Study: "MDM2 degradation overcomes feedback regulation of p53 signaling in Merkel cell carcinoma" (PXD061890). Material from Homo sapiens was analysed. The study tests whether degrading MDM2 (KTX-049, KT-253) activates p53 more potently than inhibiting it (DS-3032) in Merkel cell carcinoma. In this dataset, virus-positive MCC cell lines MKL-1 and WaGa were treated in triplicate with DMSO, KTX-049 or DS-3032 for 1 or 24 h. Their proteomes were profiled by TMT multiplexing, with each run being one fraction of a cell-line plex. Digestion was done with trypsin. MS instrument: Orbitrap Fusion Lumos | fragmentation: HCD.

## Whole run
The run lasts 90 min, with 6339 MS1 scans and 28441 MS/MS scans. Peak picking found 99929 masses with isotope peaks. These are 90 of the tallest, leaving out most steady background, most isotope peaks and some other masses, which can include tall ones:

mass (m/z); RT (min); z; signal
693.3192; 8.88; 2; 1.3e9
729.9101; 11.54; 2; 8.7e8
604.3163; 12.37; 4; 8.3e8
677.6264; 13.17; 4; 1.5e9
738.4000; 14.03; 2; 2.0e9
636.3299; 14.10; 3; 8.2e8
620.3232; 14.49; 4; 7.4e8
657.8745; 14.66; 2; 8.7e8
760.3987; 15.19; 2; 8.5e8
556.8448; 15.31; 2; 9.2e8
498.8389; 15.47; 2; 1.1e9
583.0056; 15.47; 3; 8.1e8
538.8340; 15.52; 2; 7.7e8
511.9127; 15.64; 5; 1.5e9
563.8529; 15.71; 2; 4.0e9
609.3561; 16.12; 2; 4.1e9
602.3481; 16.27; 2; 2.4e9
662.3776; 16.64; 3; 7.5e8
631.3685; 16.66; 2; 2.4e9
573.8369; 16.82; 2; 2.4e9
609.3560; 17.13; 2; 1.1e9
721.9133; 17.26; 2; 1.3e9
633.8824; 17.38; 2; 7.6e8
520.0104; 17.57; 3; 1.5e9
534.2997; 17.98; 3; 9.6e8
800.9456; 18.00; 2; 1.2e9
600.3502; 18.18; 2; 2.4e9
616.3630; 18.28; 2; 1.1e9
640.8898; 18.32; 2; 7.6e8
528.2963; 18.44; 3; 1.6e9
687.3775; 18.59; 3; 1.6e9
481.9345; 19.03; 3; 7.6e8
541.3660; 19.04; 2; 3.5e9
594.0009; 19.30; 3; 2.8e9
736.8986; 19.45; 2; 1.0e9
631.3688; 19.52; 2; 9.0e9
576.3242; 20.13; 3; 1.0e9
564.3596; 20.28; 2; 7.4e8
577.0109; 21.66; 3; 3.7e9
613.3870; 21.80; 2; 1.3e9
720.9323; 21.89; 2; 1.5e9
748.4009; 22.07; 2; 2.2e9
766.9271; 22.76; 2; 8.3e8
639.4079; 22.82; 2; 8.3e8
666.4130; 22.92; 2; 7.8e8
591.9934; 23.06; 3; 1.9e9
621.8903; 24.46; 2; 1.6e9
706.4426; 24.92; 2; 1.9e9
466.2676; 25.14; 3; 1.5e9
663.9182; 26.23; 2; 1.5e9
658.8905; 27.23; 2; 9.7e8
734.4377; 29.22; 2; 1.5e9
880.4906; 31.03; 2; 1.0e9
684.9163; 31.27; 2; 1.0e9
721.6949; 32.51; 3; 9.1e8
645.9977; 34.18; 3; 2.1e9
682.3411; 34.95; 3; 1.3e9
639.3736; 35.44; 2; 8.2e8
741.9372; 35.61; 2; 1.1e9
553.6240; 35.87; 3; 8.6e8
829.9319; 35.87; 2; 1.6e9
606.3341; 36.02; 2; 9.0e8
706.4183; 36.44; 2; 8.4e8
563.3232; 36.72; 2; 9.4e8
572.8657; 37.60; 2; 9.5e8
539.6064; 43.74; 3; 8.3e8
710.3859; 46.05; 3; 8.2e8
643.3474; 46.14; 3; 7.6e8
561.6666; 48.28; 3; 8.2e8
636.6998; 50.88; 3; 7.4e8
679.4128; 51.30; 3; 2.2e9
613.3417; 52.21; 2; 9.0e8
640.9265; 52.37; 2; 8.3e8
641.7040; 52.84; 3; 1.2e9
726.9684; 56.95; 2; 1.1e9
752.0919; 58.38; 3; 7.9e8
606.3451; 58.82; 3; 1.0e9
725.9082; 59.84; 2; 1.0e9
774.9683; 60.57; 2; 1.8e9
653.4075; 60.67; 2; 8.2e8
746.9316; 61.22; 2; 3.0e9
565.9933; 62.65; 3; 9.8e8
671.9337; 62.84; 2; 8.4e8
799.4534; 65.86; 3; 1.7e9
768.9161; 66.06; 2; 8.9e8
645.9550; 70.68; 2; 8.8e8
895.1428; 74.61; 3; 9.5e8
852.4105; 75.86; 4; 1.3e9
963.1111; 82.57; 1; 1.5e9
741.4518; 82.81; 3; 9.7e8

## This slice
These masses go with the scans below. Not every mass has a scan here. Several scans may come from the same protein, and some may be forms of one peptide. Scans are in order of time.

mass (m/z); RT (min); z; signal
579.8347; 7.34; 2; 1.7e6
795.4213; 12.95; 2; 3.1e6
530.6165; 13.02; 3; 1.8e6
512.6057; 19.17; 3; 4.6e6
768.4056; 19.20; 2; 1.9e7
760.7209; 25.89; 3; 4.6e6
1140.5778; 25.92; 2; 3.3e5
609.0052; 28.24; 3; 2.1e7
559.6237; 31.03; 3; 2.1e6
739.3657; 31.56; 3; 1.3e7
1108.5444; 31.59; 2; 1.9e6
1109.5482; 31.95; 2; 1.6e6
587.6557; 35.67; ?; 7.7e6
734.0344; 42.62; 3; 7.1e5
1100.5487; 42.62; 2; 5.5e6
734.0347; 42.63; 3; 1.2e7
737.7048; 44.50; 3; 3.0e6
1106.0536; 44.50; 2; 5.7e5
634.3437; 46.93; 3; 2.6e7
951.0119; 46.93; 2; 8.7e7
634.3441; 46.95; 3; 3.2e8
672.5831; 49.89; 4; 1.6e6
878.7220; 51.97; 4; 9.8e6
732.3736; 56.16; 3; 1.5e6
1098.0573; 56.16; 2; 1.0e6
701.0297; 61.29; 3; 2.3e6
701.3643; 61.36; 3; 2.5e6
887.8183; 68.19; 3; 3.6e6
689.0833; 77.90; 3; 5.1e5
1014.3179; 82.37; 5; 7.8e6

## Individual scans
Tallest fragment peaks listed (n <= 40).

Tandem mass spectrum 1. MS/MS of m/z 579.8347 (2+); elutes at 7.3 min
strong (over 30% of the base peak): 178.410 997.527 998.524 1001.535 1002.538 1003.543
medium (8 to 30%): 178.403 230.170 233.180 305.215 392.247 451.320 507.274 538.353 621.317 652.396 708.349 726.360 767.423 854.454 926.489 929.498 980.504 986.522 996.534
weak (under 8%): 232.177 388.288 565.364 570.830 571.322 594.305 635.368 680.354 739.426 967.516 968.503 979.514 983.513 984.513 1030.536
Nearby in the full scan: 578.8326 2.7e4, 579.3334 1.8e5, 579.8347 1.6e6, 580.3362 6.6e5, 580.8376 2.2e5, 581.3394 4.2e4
Ranked matches: no reliable match

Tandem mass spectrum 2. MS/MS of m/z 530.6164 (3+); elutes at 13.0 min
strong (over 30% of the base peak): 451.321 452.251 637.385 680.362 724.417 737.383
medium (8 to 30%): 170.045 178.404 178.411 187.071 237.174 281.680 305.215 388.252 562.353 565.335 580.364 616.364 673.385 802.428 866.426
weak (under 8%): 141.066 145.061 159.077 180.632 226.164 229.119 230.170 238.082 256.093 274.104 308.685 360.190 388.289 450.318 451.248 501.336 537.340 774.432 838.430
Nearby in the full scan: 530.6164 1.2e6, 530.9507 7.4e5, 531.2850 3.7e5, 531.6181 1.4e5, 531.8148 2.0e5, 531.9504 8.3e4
Ranked matches:
* [+304.2071]-M[+15.9949]IDGESGEK[+304.2071] | secure
Source protein: Voltage-dependent calcium channel subunit alpha-2/delta-1 (CACNA2D1, P54289)
Interpreted peaks: {"145.061": "int SG", "159.077": "int GE-CO", "187.071": "int GE", "226.164": "y1 2+", "229.119": "int ID", "256.093": "int GES-H2O", "274.104": "int GES", "281.680": "y2-H2O 2+", "305.215": "tag ion", "451.321": "y1", "452.251": "b1", "501.336": "b2-CH4SO", "537.340": "a2", "562.353": "y2-H2O", "565.335": "b2", "580.364": "y2", "616.364": "b3-CH4SO", "637.385": "y3", "673.385": "b4-CH4SO", "680.362": "b3", "724.417": "y4", "737.383": "b4", "802.428": "b5-CH4SO", "838.430": "a5", "866.426": "b5"}

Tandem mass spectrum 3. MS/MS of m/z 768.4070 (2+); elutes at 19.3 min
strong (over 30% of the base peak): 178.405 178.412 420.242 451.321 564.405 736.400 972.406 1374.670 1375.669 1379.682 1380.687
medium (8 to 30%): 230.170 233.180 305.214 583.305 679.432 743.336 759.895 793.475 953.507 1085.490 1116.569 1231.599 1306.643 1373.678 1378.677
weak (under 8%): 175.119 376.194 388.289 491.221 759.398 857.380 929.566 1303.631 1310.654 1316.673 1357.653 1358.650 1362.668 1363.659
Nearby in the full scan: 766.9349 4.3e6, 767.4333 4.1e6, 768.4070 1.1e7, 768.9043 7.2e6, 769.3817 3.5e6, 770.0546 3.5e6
Ranked matches:
* [+304.2071]-DYC[+57.0215]NDLK[+304.2071] | secure
Source protein: Voltage-dependent calcium channel subunit alpha-2/delta-1 (CACNA2D1, P54289)
Interpreted peaks: {"305.214": "tag ion", "420.242": "b1", "451.321": "y1", "564.405": "y2", "583.305": "b2", "679.432": "y3", "743.336": "b3", "759.398": "precursor-H2O 2+", "759.895": "precursor-NH3 2+", "793.475": "y4", "857.380": "b4", "953.507": "y5", "972.406": "b5", "1085.490": "b6", "1116.569": "y6"}

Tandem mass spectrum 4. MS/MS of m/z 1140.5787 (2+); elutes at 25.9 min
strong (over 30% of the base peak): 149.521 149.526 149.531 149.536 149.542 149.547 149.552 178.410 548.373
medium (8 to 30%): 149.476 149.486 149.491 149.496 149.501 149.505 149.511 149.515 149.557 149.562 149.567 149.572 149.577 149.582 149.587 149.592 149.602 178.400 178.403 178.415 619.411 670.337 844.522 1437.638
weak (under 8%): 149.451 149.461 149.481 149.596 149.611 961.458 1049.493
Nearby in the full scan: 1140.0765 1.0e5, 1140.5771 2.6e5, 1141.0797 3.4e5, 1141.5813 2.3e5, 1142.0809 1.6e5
Ranked matches:
* [+304.2071]-SYDYQSVC[+57.0215]EPGAAPK[+304.2071] | probable
Source protein: Voltage-dependent calcium channel subunit alpha-2/delta-1 (CACNA2D1, P54289)
Interpreted peaks: {"548.373": "y2", "619.411": "y3", "670.337": "b3", "844.522": "y6", "961.458": "b5"}

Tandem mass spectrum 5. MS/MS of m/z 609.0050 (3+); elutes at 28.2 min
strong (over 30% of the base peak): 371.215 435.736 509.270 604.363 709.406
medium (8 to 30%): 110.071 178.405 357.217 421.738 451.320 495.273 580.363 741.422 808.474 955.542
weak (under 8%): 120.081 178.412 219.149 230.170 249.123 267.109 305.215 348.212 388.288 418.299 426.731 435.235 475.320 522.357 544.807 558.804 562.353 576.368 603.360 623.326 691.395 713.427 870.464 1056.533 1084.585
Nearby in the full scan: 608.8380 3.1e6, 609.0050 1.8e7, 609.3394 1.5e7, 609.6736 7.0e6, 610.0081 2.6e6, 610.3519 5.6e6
Ranked matches:
* [+304.2071]-LGEHEFVEEK[+304.2071] | secure
Source protein: SUMO-activating enzyme subunit 1 (SAE1, Q9UBE0)
Interpreted peaks: {"110.071": "imm. H", "120.081": "imm. F", "267.109": "int EH", "305.215": "tag ion", "371.215": "b4 2+", "418.299": "b1", "426.731": "b5-H2O 2+", "435.736": "b5 2+", "451.320": "y1", "475.320": "b2", "509.270": "b6 2+", "558.804": "b7 2+", "562.353": "y2-H2O", "576.368": "a3", "580.363": "y2", "604.363": "b3", "623.326": "b8 2+", "691.395": "y3-H2O", "709.406": "y3", "713.427": "a4", "741.422": "b4", "808.474": "y4", "870.464": "b5", "955.542": "y5", "1084.585": "y6"}

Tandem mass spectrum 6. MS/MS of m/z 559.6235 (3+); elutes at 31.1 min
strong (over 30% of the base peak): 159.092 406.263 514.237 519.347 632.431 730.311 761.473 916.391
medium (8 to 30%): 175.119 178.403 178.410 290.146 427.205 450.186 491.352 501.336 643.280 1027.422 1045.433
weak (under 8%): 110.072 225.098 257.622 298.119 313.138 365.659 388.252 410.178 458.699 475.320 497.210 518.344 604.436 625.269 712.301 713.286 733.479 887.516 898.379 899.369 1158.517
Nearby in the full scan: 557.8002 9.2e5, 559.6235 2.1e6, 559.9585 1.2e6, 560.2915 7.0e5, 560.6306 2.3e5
Ranked matches:
* [+304.2071]-TIIEWSESHDR | secure
Source protein: snRNA-activating protein complex subunit 3 (SNAPC3, Q92966)
Interpreted peaks: {"110.072": "imm. H", "159.092": "imm. W", "175.119": "y1", "225.098": "int SH", "257.622": "y4 2+", "290.146": "y2", "313.138": "y5-H2O 2+", "365.659": "y6 2+", "406.263": "b1", "410.178": "y3-NH3", "427.205": "y3", "450.186": "y7-NH3 2+", "458.699": "y7 2+", "491.352": "a2", "497.210": "y4-NH3", "501.336": "b2-H2O", "514.237": "y4", "519.347": "b2", "604.436": "a3", "625.269": "y5-H2O", "632.431": "b3", "643.280": "y5", "712.301": "y6-H2O", "713.286": "y6-NH3", "730.311": "y6", "733.479": "a4", "761.473": "b4", "898.379": "y7-H2O", "899.369": "y7-NH3", "916.391": "y7", "1027.422": "y8-H2O", "1045.433": "y8", "1158.517": "y9"}

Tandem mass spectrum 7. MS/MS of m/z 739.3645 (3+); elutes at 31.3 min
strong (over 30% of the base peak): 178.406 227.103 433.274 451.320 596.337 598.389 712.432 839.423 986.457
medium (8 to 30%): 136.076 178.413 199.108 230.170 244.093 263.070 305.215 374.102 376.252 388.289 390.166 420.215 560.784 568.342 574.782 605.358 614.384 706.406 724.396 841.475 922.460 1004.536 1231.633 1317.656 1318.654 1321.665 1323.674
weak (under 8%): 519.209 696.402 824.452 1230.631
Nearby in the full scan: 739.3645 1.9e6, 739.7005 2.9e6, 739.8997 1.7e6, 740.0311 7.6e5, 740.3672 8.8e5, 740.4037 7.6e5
Ranked matches:
* [+304.2071]-AGYQDM[+15.9949]PEYENFK[+304.2071] | secure
Source protein: Protein transport protein Sec23B (SEC23B, Q15437)
Interpreted peaks: {"136.076": "imm. Y", "199.108": "int PE-CO", "227.103": "int PE", "244.093": "int QD", "263.070": "int DM[+15.9949]", "305.215": "tag ion", "376.252": "b1", "390.166": "int PEY", "433.274": "b2", "451.320": "y1", "519.209": "int PEYE", "568.342": "a3", "596.337": "b3", "598.389": "y2", "696.402": "a4", "712.432": "y3", "724.396": "b4", "824.452": "y4-NH3", "839.423": "b5", "841.475": "y4", "922.460": "b6-CH4SO", "986.457": "b6", "1004.536": "y5", "1230.631": "y7", "1231.633": "y7 13C"}

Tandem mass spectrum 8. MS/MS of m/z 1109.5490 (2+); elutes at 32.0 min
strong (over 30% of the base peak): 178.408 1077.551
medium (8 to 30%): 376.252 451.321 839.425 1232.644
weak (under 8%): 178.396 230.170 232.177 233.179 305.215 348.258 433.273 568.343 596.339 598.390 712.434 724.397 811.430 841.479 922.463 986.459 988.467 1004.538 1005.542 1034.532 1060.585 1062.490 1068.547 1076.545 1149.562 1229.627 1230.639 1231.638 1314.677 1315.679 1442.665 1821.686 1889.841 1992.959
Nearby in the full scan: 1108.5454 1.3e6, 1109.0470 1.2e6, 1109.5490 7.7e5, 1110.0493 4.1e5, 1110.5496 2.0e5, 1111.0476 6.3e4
Ranked matches:
* [+304.2071]-AGYQDM[+15.9949]PEYENFK[+304.2071] via the M+2 peak | secure
Source protein: Protein transport protein Sec23B (SEC23B, Q15437)
Interpreted peaks: {"305.215": "tag ion", "348.258": "a1", "376.252": "b1", "433.273": "b2", "451.321": "y1", "568.343": "a3", "596.339": "b3", "598.390": "y2", "712.434": "y3", "724.397": "b4", "811.430": "a5", "839.425": "b5", "841.479": "y4", "922.463": "b6-CH4SO", "986.459": "b6", "1004.538": "y5", "1005.542": "y5 13C", "1076.545": "precursor-CH4SO 2+", "1230.639": "y7", "1231.638": "y7 13C", "1232.644": "y7 13C2"}

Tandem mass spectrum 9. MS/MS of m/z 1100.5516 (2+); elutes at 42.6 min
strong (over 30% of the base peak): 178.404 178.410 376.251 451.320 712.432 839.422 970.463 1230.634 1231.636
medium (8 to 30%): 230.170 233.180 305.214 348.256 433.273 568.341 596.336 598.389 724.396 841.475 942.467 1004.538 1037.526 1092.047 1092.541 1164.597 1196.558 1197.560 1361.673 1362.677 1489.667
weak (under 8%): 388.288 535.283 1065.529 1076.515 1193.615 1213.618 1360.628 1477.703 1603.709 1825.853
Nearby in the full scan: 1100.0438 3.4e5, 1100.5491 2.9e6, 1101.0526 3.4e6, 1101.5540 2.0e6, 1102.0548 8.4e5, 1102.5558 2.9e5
Against scan 7, this peptide measures about 15.98 Da lighter. Recurring here: that scan's b4, b5, y1, y2, y3, y4, y5 and y7. Moved by the same mass: scan 7's b6 to 970.463.
Ranked matches:
* [+304.2071]-AGYQDMPEYENFK[+304.2071] | secure
Source protein: Protein transport protein Sec23B (SEC23B, Q15437)
Interpreted peaks: {"305.214": "tag ion", "348.256": "a1", "376.251": "b1", "433.273": "b2", "451.320": "y1", "568.341": "a3", "596.336": "b3", "598.389": "y2", "712.432": "y3", "724.396": "b4", "839.422": "b5", "841.475": "y4", "942.467": "a6", "970.463": "b6", "1004.538": "y5", "1196.558": "b8", "1197.560": "b8 13C", "1230.634": "y7", "1231.636": "y7 13C", "1361.673": "y8"}

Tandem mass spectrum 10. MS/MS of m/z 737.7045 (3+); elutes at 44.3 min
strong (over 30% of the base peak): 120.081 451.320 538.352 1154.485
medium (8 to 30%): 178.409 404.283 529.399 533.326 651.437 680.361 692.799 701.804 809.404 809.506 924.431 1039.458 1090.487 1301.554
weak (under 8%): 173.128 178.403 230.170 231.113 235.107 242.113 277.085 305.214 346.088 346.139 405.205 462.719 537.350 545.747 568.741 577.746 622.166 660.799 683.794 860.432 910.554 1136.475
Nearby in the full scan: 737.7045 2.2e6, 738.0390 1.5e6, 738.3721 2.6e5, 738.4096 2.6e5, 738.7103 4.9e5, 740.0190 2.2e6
Ranked matches:
* [+304.2071]-VEM[+15.9949]EDDDFTASLSK[+304.2071] | secure
Source protein: Voltage-dependent calcium channel subunit alpha-2/delta-1 (CACNA2D1, P54289)
Interpreted peaks: {"120.081": "imm. F", "277.085": "int EM[+15.9949]", "305.214": "tag ion", "346.088": "int DDD", "404.283": "b1", "451.320": "y1", "533.326": "b2", "538.352": "y2", "651.437": "y3", "680.361": "b3", "809.404": "b4", "809.506": "y5", "860.432": "b5-CH4SO", "910.554": "y6", "924.431": "b5", "1039.458": "b6", "1090.487": "b7-CH4SO", "1136.475": "b7-H2O", "1154.485": "b7", "1301.554": "b8"}

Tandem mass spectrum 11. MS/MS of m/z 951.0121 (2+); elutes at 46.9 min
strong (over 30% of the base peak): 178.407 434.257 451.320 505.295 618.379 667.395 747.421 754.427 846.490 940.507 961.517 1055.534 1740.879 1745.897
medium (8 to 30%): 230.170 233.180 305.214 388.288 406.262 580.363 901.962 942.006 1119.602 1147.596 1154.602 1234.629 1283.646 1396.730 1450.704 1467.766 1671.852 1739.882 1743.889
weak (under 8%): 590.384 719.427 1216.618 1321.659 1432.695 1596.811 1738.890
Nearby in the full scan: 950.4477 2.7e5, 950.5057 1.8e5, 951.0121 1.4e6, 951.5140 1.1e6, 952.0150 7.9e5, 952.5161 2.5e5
Ranked matches:
* [+304.2071]-EALEVDWSSEK[+304.2071] | secure
Source protein: SUMO-activating enzyme subunit 1 (SAE1, Q9UBE0)
Interpreted peaks: {"305.214": "tag ion", "406.262": "a1", "434.257": "b1", "451.320": "y1", "505.295": "b2", "580.363": "y2", "590.384": "a3", "618.379": "b3", "667.395": "y3", "719.427": "a4", "747.421": "b4", "754.427": "y4", "846.490": "b5", "940.507": "y5", "942.006": "precursor-H2O 2+", "961.517": "b6", "1055.534": "y6", "1119.602": "a7", "1147.596": "b7", "1154.602": "y7", "1216.618": "b8-H2O", "1234.629": "b8", "1283.646": "y8", "1321.659": "b9", "1396.730": "y9", "1432.695": "b10-H2O", "1450.704": "b10", "1467.766": "y10"}

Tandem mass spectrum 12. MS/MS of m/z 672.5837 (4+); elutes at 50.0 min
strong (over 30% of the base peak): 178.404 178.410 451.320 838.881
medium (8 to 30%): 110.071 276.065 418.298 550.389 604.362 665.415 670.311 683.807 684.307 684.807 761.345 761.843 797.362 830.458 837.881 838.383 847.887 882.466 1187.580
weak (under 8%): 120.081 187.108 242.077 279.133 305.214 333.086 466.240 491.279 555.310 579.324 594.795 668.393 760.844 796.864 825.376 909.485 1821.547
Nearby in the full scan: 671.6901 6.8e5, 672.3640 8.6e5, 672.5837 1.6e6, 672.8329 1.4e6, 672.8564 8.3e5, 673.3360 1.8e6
Ranked matches:
* [+304.2071]-LMC[+57.0215]SLC[+57.0215]HC[+57.0215]PGATIGC[+57.0215]DVK[+304.2071] | probable
Source protein: PHD finger protein 6 (PHF6, Q8IWS0)
Interpreted peaks: {"110.071": "imm. H", "305.214": "tag ion", "333.086": "int GC[+57.0215]D", "418.298": "b1", "451.320": "y1", "550.389": "y2", "665.415": "y3", "683.807": "b8 2+", "684.307": "b8 2+ 13C", "684.807": "b8 2+ 13C2", "760.844": "b10 2+", "761.345": "b10 2+ 13C", "761.843": "b10 2+ 13C2", "837.881": "b12-H2O 2+", "882.466": "y5", "909.485": "b5"}

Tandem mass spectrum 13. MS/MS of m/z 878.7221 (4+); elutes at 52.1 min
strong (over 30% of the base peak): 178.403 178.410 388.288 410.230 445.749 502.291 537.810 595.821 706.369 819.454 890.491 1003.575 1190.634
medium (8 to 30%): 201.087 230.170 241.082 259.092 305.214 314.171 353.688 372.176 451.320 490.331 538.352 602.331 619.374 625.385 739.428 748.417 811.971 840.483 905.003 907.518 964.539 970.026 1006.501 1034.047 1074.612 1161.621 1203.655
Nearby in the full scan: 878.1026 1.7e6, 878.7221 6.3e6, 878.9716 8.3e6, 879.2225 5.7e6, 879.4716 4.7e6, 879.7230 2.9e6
Ranked matches:
* [+304.2071]-ASNELALAELEEEEGK[+304.2071]PEGPANSSK[+304.2071] | secure
Source protein: Ras-related protein Rab-15 (RAB15, P59190)
Interpreted peaks: {"201.087": "int AE", "241.082": "int EE-H2O", "259.092": "int EE", "305.214": "tag ion", "314.171": "int ELA", "372.176": "int ELE", "445.749": "y6-NH3 2+", "451.320": "y1", "490.331": "int GK[+304.2071]", "538.352": "y2", "595.821": "y9 2+", "619.374": "int EGK[+304.2071]", "625.385": "y3", "706.369": "b4", "739.428": "y4", "748.417": "int EEGK[+304.2071]", "811.971": "y10 2+", "819.454": "b5", "840.483": "y11 2+", "890.491": "b6", "905.003": "y12 2+", "907.518": "y6", "964.539": "y7", "1003.575": "b7", "1034.047": "y14 2+", "1074.612": "b8", "1161.621": "b16 2+", "1190.634": "y9", "1203.655": "b9"}

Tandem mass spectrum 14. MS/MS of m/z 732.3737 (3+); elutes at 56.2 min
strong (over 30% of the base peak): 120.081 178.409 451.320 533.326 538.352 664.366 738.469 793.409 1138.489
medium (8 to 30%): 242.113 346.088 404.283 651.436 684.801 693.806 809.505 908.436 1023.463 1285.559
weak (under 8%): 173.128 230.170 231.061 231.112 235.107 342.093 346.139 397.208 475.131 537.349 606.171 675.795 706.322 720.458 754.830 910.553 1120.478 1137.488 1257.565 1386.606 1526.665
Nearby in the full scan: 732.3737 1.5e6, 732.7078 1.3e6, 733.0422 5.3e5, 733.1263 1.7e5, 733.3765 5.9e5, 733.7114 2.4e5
Against scan 10, this peptide measures about 15.99 Da lighter. Shared peaks include scan 10's b1, b2, y1, y2, y3, y5 and y6. Moved by the same mass: that scan's b3 to 664.366, b4 to 793.409, b5 to 908.436, b6 to 1023.463, b7 to 1138.489.
Ranked matches:
* [+304.2071]-VEMEDDDFTASLSK[+304.2071] | secure
Source protein: Voltage-dependent calcium channel subunit alpha-2/delta-1 (CACNA2D1, P54289)
Interpreted peaks: {"120.081": "imm. F", "231.061": "int DD", "346.088": "int DDD", "404.283": "b1", "451.320": "y1", "475.131": "int EDDD", "533.326": "b2", "538.352": "y2", "651.436": "y3", "664.366": "b3", "720.458": "y4-H2O", "738.469": "y4", "793.409": "b4", "809.505": "y5", "908.436": "b5", "910.553": "y6", "1023.463": "b6", "1120.478": "b7-H2O", "1138.489": "b7", "1257.565": "a8", "1285.559": "b8", "1386.606": "b9", "1526.665": "b11-H2O"}

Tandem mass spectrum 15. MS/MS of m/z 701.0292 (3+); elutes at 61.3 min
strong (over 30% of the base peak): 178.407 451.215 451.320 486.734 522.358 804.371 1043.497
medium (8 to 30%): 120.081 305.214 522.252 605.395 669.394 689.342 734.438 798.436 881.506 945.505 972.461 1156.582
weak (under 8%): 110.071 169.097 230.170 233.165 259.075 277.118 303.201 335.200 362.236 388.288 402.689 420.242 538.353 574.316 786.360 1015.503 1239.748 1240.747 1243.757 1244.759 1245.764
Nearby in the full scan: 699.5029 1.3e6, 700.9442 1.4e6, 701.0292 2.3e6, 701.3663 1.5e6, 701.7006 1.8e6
Ranked matches:
* [+304.2071]-GPDDDPAALFEM[+15.9949]AK[+304.2071] | secure
Source protein: Sacsin (SACS, Q9NZJ4)
Interpreted peaks: {"120.081": "imm. F", "169.097": "int PA", "277.118": "int FE", "303.201": "y3-CH4SO 2+", "305.214": "tag ion", "335.200": "y3 2+", "362.236": "b1", "451.320": "y1", "522.358": "y2", "574.316": "b3", "605.395": "y3-CH4SO", "669.394": "y3", "689.342": "b4", "734.438": "y4-CH4SO", "786.360": "b5-H2O", "798.436": "y4", "804.371": "b5", "881.506": "y5-CH4SO", "945.505": "y5", "972.461": "b7", "1015.503": "a8", "1043.497": "b8", "1156.582": "b9"}

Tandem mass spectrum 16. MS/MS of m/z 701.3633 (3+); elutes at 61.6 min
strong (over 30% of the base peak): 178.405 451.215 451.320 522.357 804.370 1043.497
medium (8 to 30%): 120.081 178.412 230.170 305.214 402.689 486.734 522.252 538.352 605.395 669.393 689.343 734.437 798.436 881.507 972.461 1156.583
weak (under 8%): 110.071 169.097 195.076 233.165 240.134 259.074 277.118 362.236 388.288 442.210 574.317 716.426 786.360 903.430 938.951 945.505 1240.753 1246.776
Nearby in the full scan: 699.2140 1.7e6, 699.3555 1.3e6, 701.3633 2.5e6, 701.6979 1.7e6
Ranked matches:
* [+304.2071]-GPDDDPAALFEM[+15.9949]AK[+304.2071] via the M+1 peak | secure
Source protein: Sacsin (SACS, Q9NZJ4)
Interpreted peaks: {"120.081": "imm. F", "169.097": "int PA", "240.134": "int PAA", "277.118": "int FE", "305.214": "tag ion", "362.236": "b1", "451.320": "y1", "522.357": "y2", "574.317": "b3", "605.395": "y3-CH4SO", "669.393": "y3", "689.343": "b4", "734.437": "y4-CH4SO", "786.360": "b5-H2O", "798.436": "y4", "804.370": "b5", "881.507": "y5-CH4SO", "945.505": "y5", "972.461": "b7", "1043.497": "b8", "1156.583": "b9"}

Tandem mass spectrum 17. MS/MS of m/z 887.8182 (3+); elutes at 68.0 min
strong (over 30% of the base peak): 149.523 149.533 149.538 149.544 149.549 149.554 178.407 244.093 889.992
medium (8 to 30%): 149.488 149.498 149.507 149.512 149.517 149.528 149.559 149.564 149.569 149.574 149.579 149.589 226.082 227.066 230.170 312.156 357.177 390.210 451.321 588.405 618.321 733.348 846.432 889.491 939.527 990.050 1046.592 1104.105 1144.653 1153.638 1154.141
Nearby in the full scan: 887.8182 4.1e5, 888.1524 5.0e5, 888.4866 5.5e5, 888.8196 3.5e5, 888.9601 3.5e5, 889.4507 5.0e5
Ranked matches:
* DQIVDLTVGNNK[+304.2071]TLLDIDNTR | probable
Source protein: Keratin, type I cytoskeletal 9 (KRT9, P35527) (or a close relative)
Interpreted peaks: {"226.082": "b2-H2O", "227.066": "b2-NH3", "244.093": "b2", "357.177": "b3", "390.210": "y3", "618.321": "y5", "733.348": "y6", "846.432": "y7", "889.491": "y13 2+"}

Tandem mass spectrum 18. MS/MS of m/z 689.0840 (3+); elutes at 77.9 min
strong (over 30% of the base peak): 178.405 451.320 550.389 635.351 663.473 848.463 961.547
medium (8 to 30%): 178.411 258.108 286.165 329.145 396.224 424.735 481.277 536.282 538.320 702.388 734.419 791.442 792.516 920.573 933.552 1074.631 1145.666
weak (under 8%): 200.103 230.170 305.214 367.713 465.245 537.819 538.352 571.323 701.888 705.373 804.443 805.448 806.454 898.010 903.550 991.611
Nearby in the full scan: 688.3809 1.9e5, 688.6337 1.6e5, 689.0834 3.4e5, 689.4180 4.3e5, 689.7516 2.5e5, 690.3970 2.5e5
Ranked matches:
* [+304.2071]-C[+57.0215]AVVGGILAQEIVK[+304.2071] | secure
Source protein: SUMO-activating enzyme subunit 1 (SAE1, Q9UBE0)
Interpreted peaks: {"200.103": "int AQ", "258.108": "int QE", "305.214": "tag ion", "329.145": "int AQE", "451.320": "y1", "465.245": "b1", "536.282": "b2", "550.389": "y2", "635.351": "b3", "663.473": "y3", "734.419": "b4", "791.442": "b5", "792.516": "y4", "848.463": "b6", "903.550": "y5-NH3", "920.573": "y5", "933.552": "a7", "961.547": "b7", "991.611": "y6", "1074.631": "b8", "1145.666": "b9"}

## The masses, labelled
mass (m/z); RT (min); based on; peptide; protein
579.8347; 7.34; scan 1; not assigned; -
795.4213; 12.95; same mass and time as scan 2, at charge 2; [+304.2071]-M[+15.9949]IDGESGEK[+304.2071]; CACNA2D1
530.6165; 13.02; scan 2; [+304.2071]-M[+15.9949]IDGESGEK[+304.2071]; CACNA2D1
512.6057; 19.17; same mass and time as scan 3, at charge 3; [+304.2071]-DYC[+57.0215]NDLK[+304.2071]; CACNA2D1
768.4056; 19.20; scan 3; [+304.2071]-DYC[+57.0215]NDLK[+304.2071]; CACNA2D1
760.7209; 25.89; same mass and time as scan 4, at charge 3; [+304.2071]-SYDYQSVC[+57.0215]EPGAAPK[+304.2071]; CACNA2D1
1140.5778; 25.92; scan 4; [+304.2071]-SYDYQSVC[+57.0215]EPGAAPK[+304.2071]; CACNA2D1
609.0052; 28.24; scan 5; [+304.2071]-LGEHEFVEEK[+304.2071]; SAE1
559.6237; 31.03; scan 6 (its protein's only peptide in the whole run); [+304.2071]-TIIEWSESHDR; SNAPC3 (rests on one peptide)
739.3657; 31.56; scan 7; [+304.2071]-AGYQDM[+15.9949]PEYENFK[+304.2071]; SEC23B
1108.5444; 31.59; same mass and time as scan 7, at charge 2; [+304.2071]-AGYQDM[+15.9949]PEYENFK[+304.2071]; SEC23B
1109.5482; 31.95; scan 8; [+304.2071]-AGYQDM[+15.9949]PEYENFK[+304.2071] via the M+2 peak; SEC23B
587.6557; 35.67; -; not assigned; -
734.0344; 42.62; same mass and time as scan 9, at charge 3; [+304.2071]-AGYQDMPEYENFK[+304.2071]; SEC23B
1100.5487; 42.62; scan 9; [+304.2071]-AGYQDMPEYENFK[+304.2071]; SEC23B
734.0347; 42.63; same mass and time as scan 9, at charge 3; [+304.2071]-AGYQDMPEYENFK[+304.2071]; SEC23B
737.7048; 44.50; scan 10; [+304.2071]-VEM[+15.9949]EDDDFTASLSK[+304.2071]; CACNA2D1
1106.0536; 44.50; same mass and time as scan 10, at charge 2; [+304.2071]-VEM[+15.9949]EDDDFTASLSK[+304.2071]; CACNA2D1
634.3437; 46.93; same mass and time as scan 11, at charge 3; [+304.2071]-EALEVDWSSEK[+304.2071]; SAE1
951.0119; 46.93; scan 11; [+304.2071]-EALEVDWSSEK[+304.2071]; SAE1
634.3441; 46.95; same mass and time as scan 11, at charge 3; [+304.2071]-EALEVDWSSEK[+304.2071]; SAE1
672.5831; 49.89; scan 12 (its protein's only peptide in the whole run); [+304.2071]-LMC[+57.0215]SLC[+57.0215]HC[+57.0215]PGATIGC[+57.0215]DVK[+304.2071]; PHF6 (rests on one peptide)
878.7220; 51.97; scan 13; [+304.2071]-ASNELALAELEEEEGK[+304.2071]PEGPANSSK[+304.2071]; RAB15
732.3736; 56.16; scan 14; [+304.2071]-VEMEDDDFTASLSK[+304.2071]; CACNA2D1
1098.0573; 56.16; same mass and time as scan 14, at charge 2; [+304.2071]-VEMEDDDFTASLSK[+304.2071]; CACNA2D1
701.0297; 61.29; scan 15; [+304.2071]-GPDDDPAALFEM[+15.9949]AK[+304.2071]; SACS
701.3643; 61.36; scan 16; [+304.2071]-GPDDDPAALFEM[+15.9949]AK[+304.2071] via the M+1 peak; SACS
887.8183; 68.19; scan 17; DQIVDLTVGNNK[+304.2071]TLLDIDNTR; KRT9 (or a close relative)
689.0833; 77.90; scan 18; [+304.2071]-C[+57.0215]AVVGGILAQEIVK[+304.2071]; SAE1
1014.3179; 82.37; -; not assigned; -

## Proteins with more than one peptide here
- Scans 2, 3, 4, 10 and 14: 4 peptides of Voltage-dependent calcium channel subunit alpha-2/delta-1 (CACNA2D1, P54289). These scans cover residues 578-586, 665-671, 897-911 and 958-971 of its 1103 residues.
- Scans 5, 11 and 18: 3 peptides of SUMO-activating enzyme subunit 1 (SAE1, Q9UBE0). These scans cover residues 169-178, 218-228 and 303-316 of its 346 residues.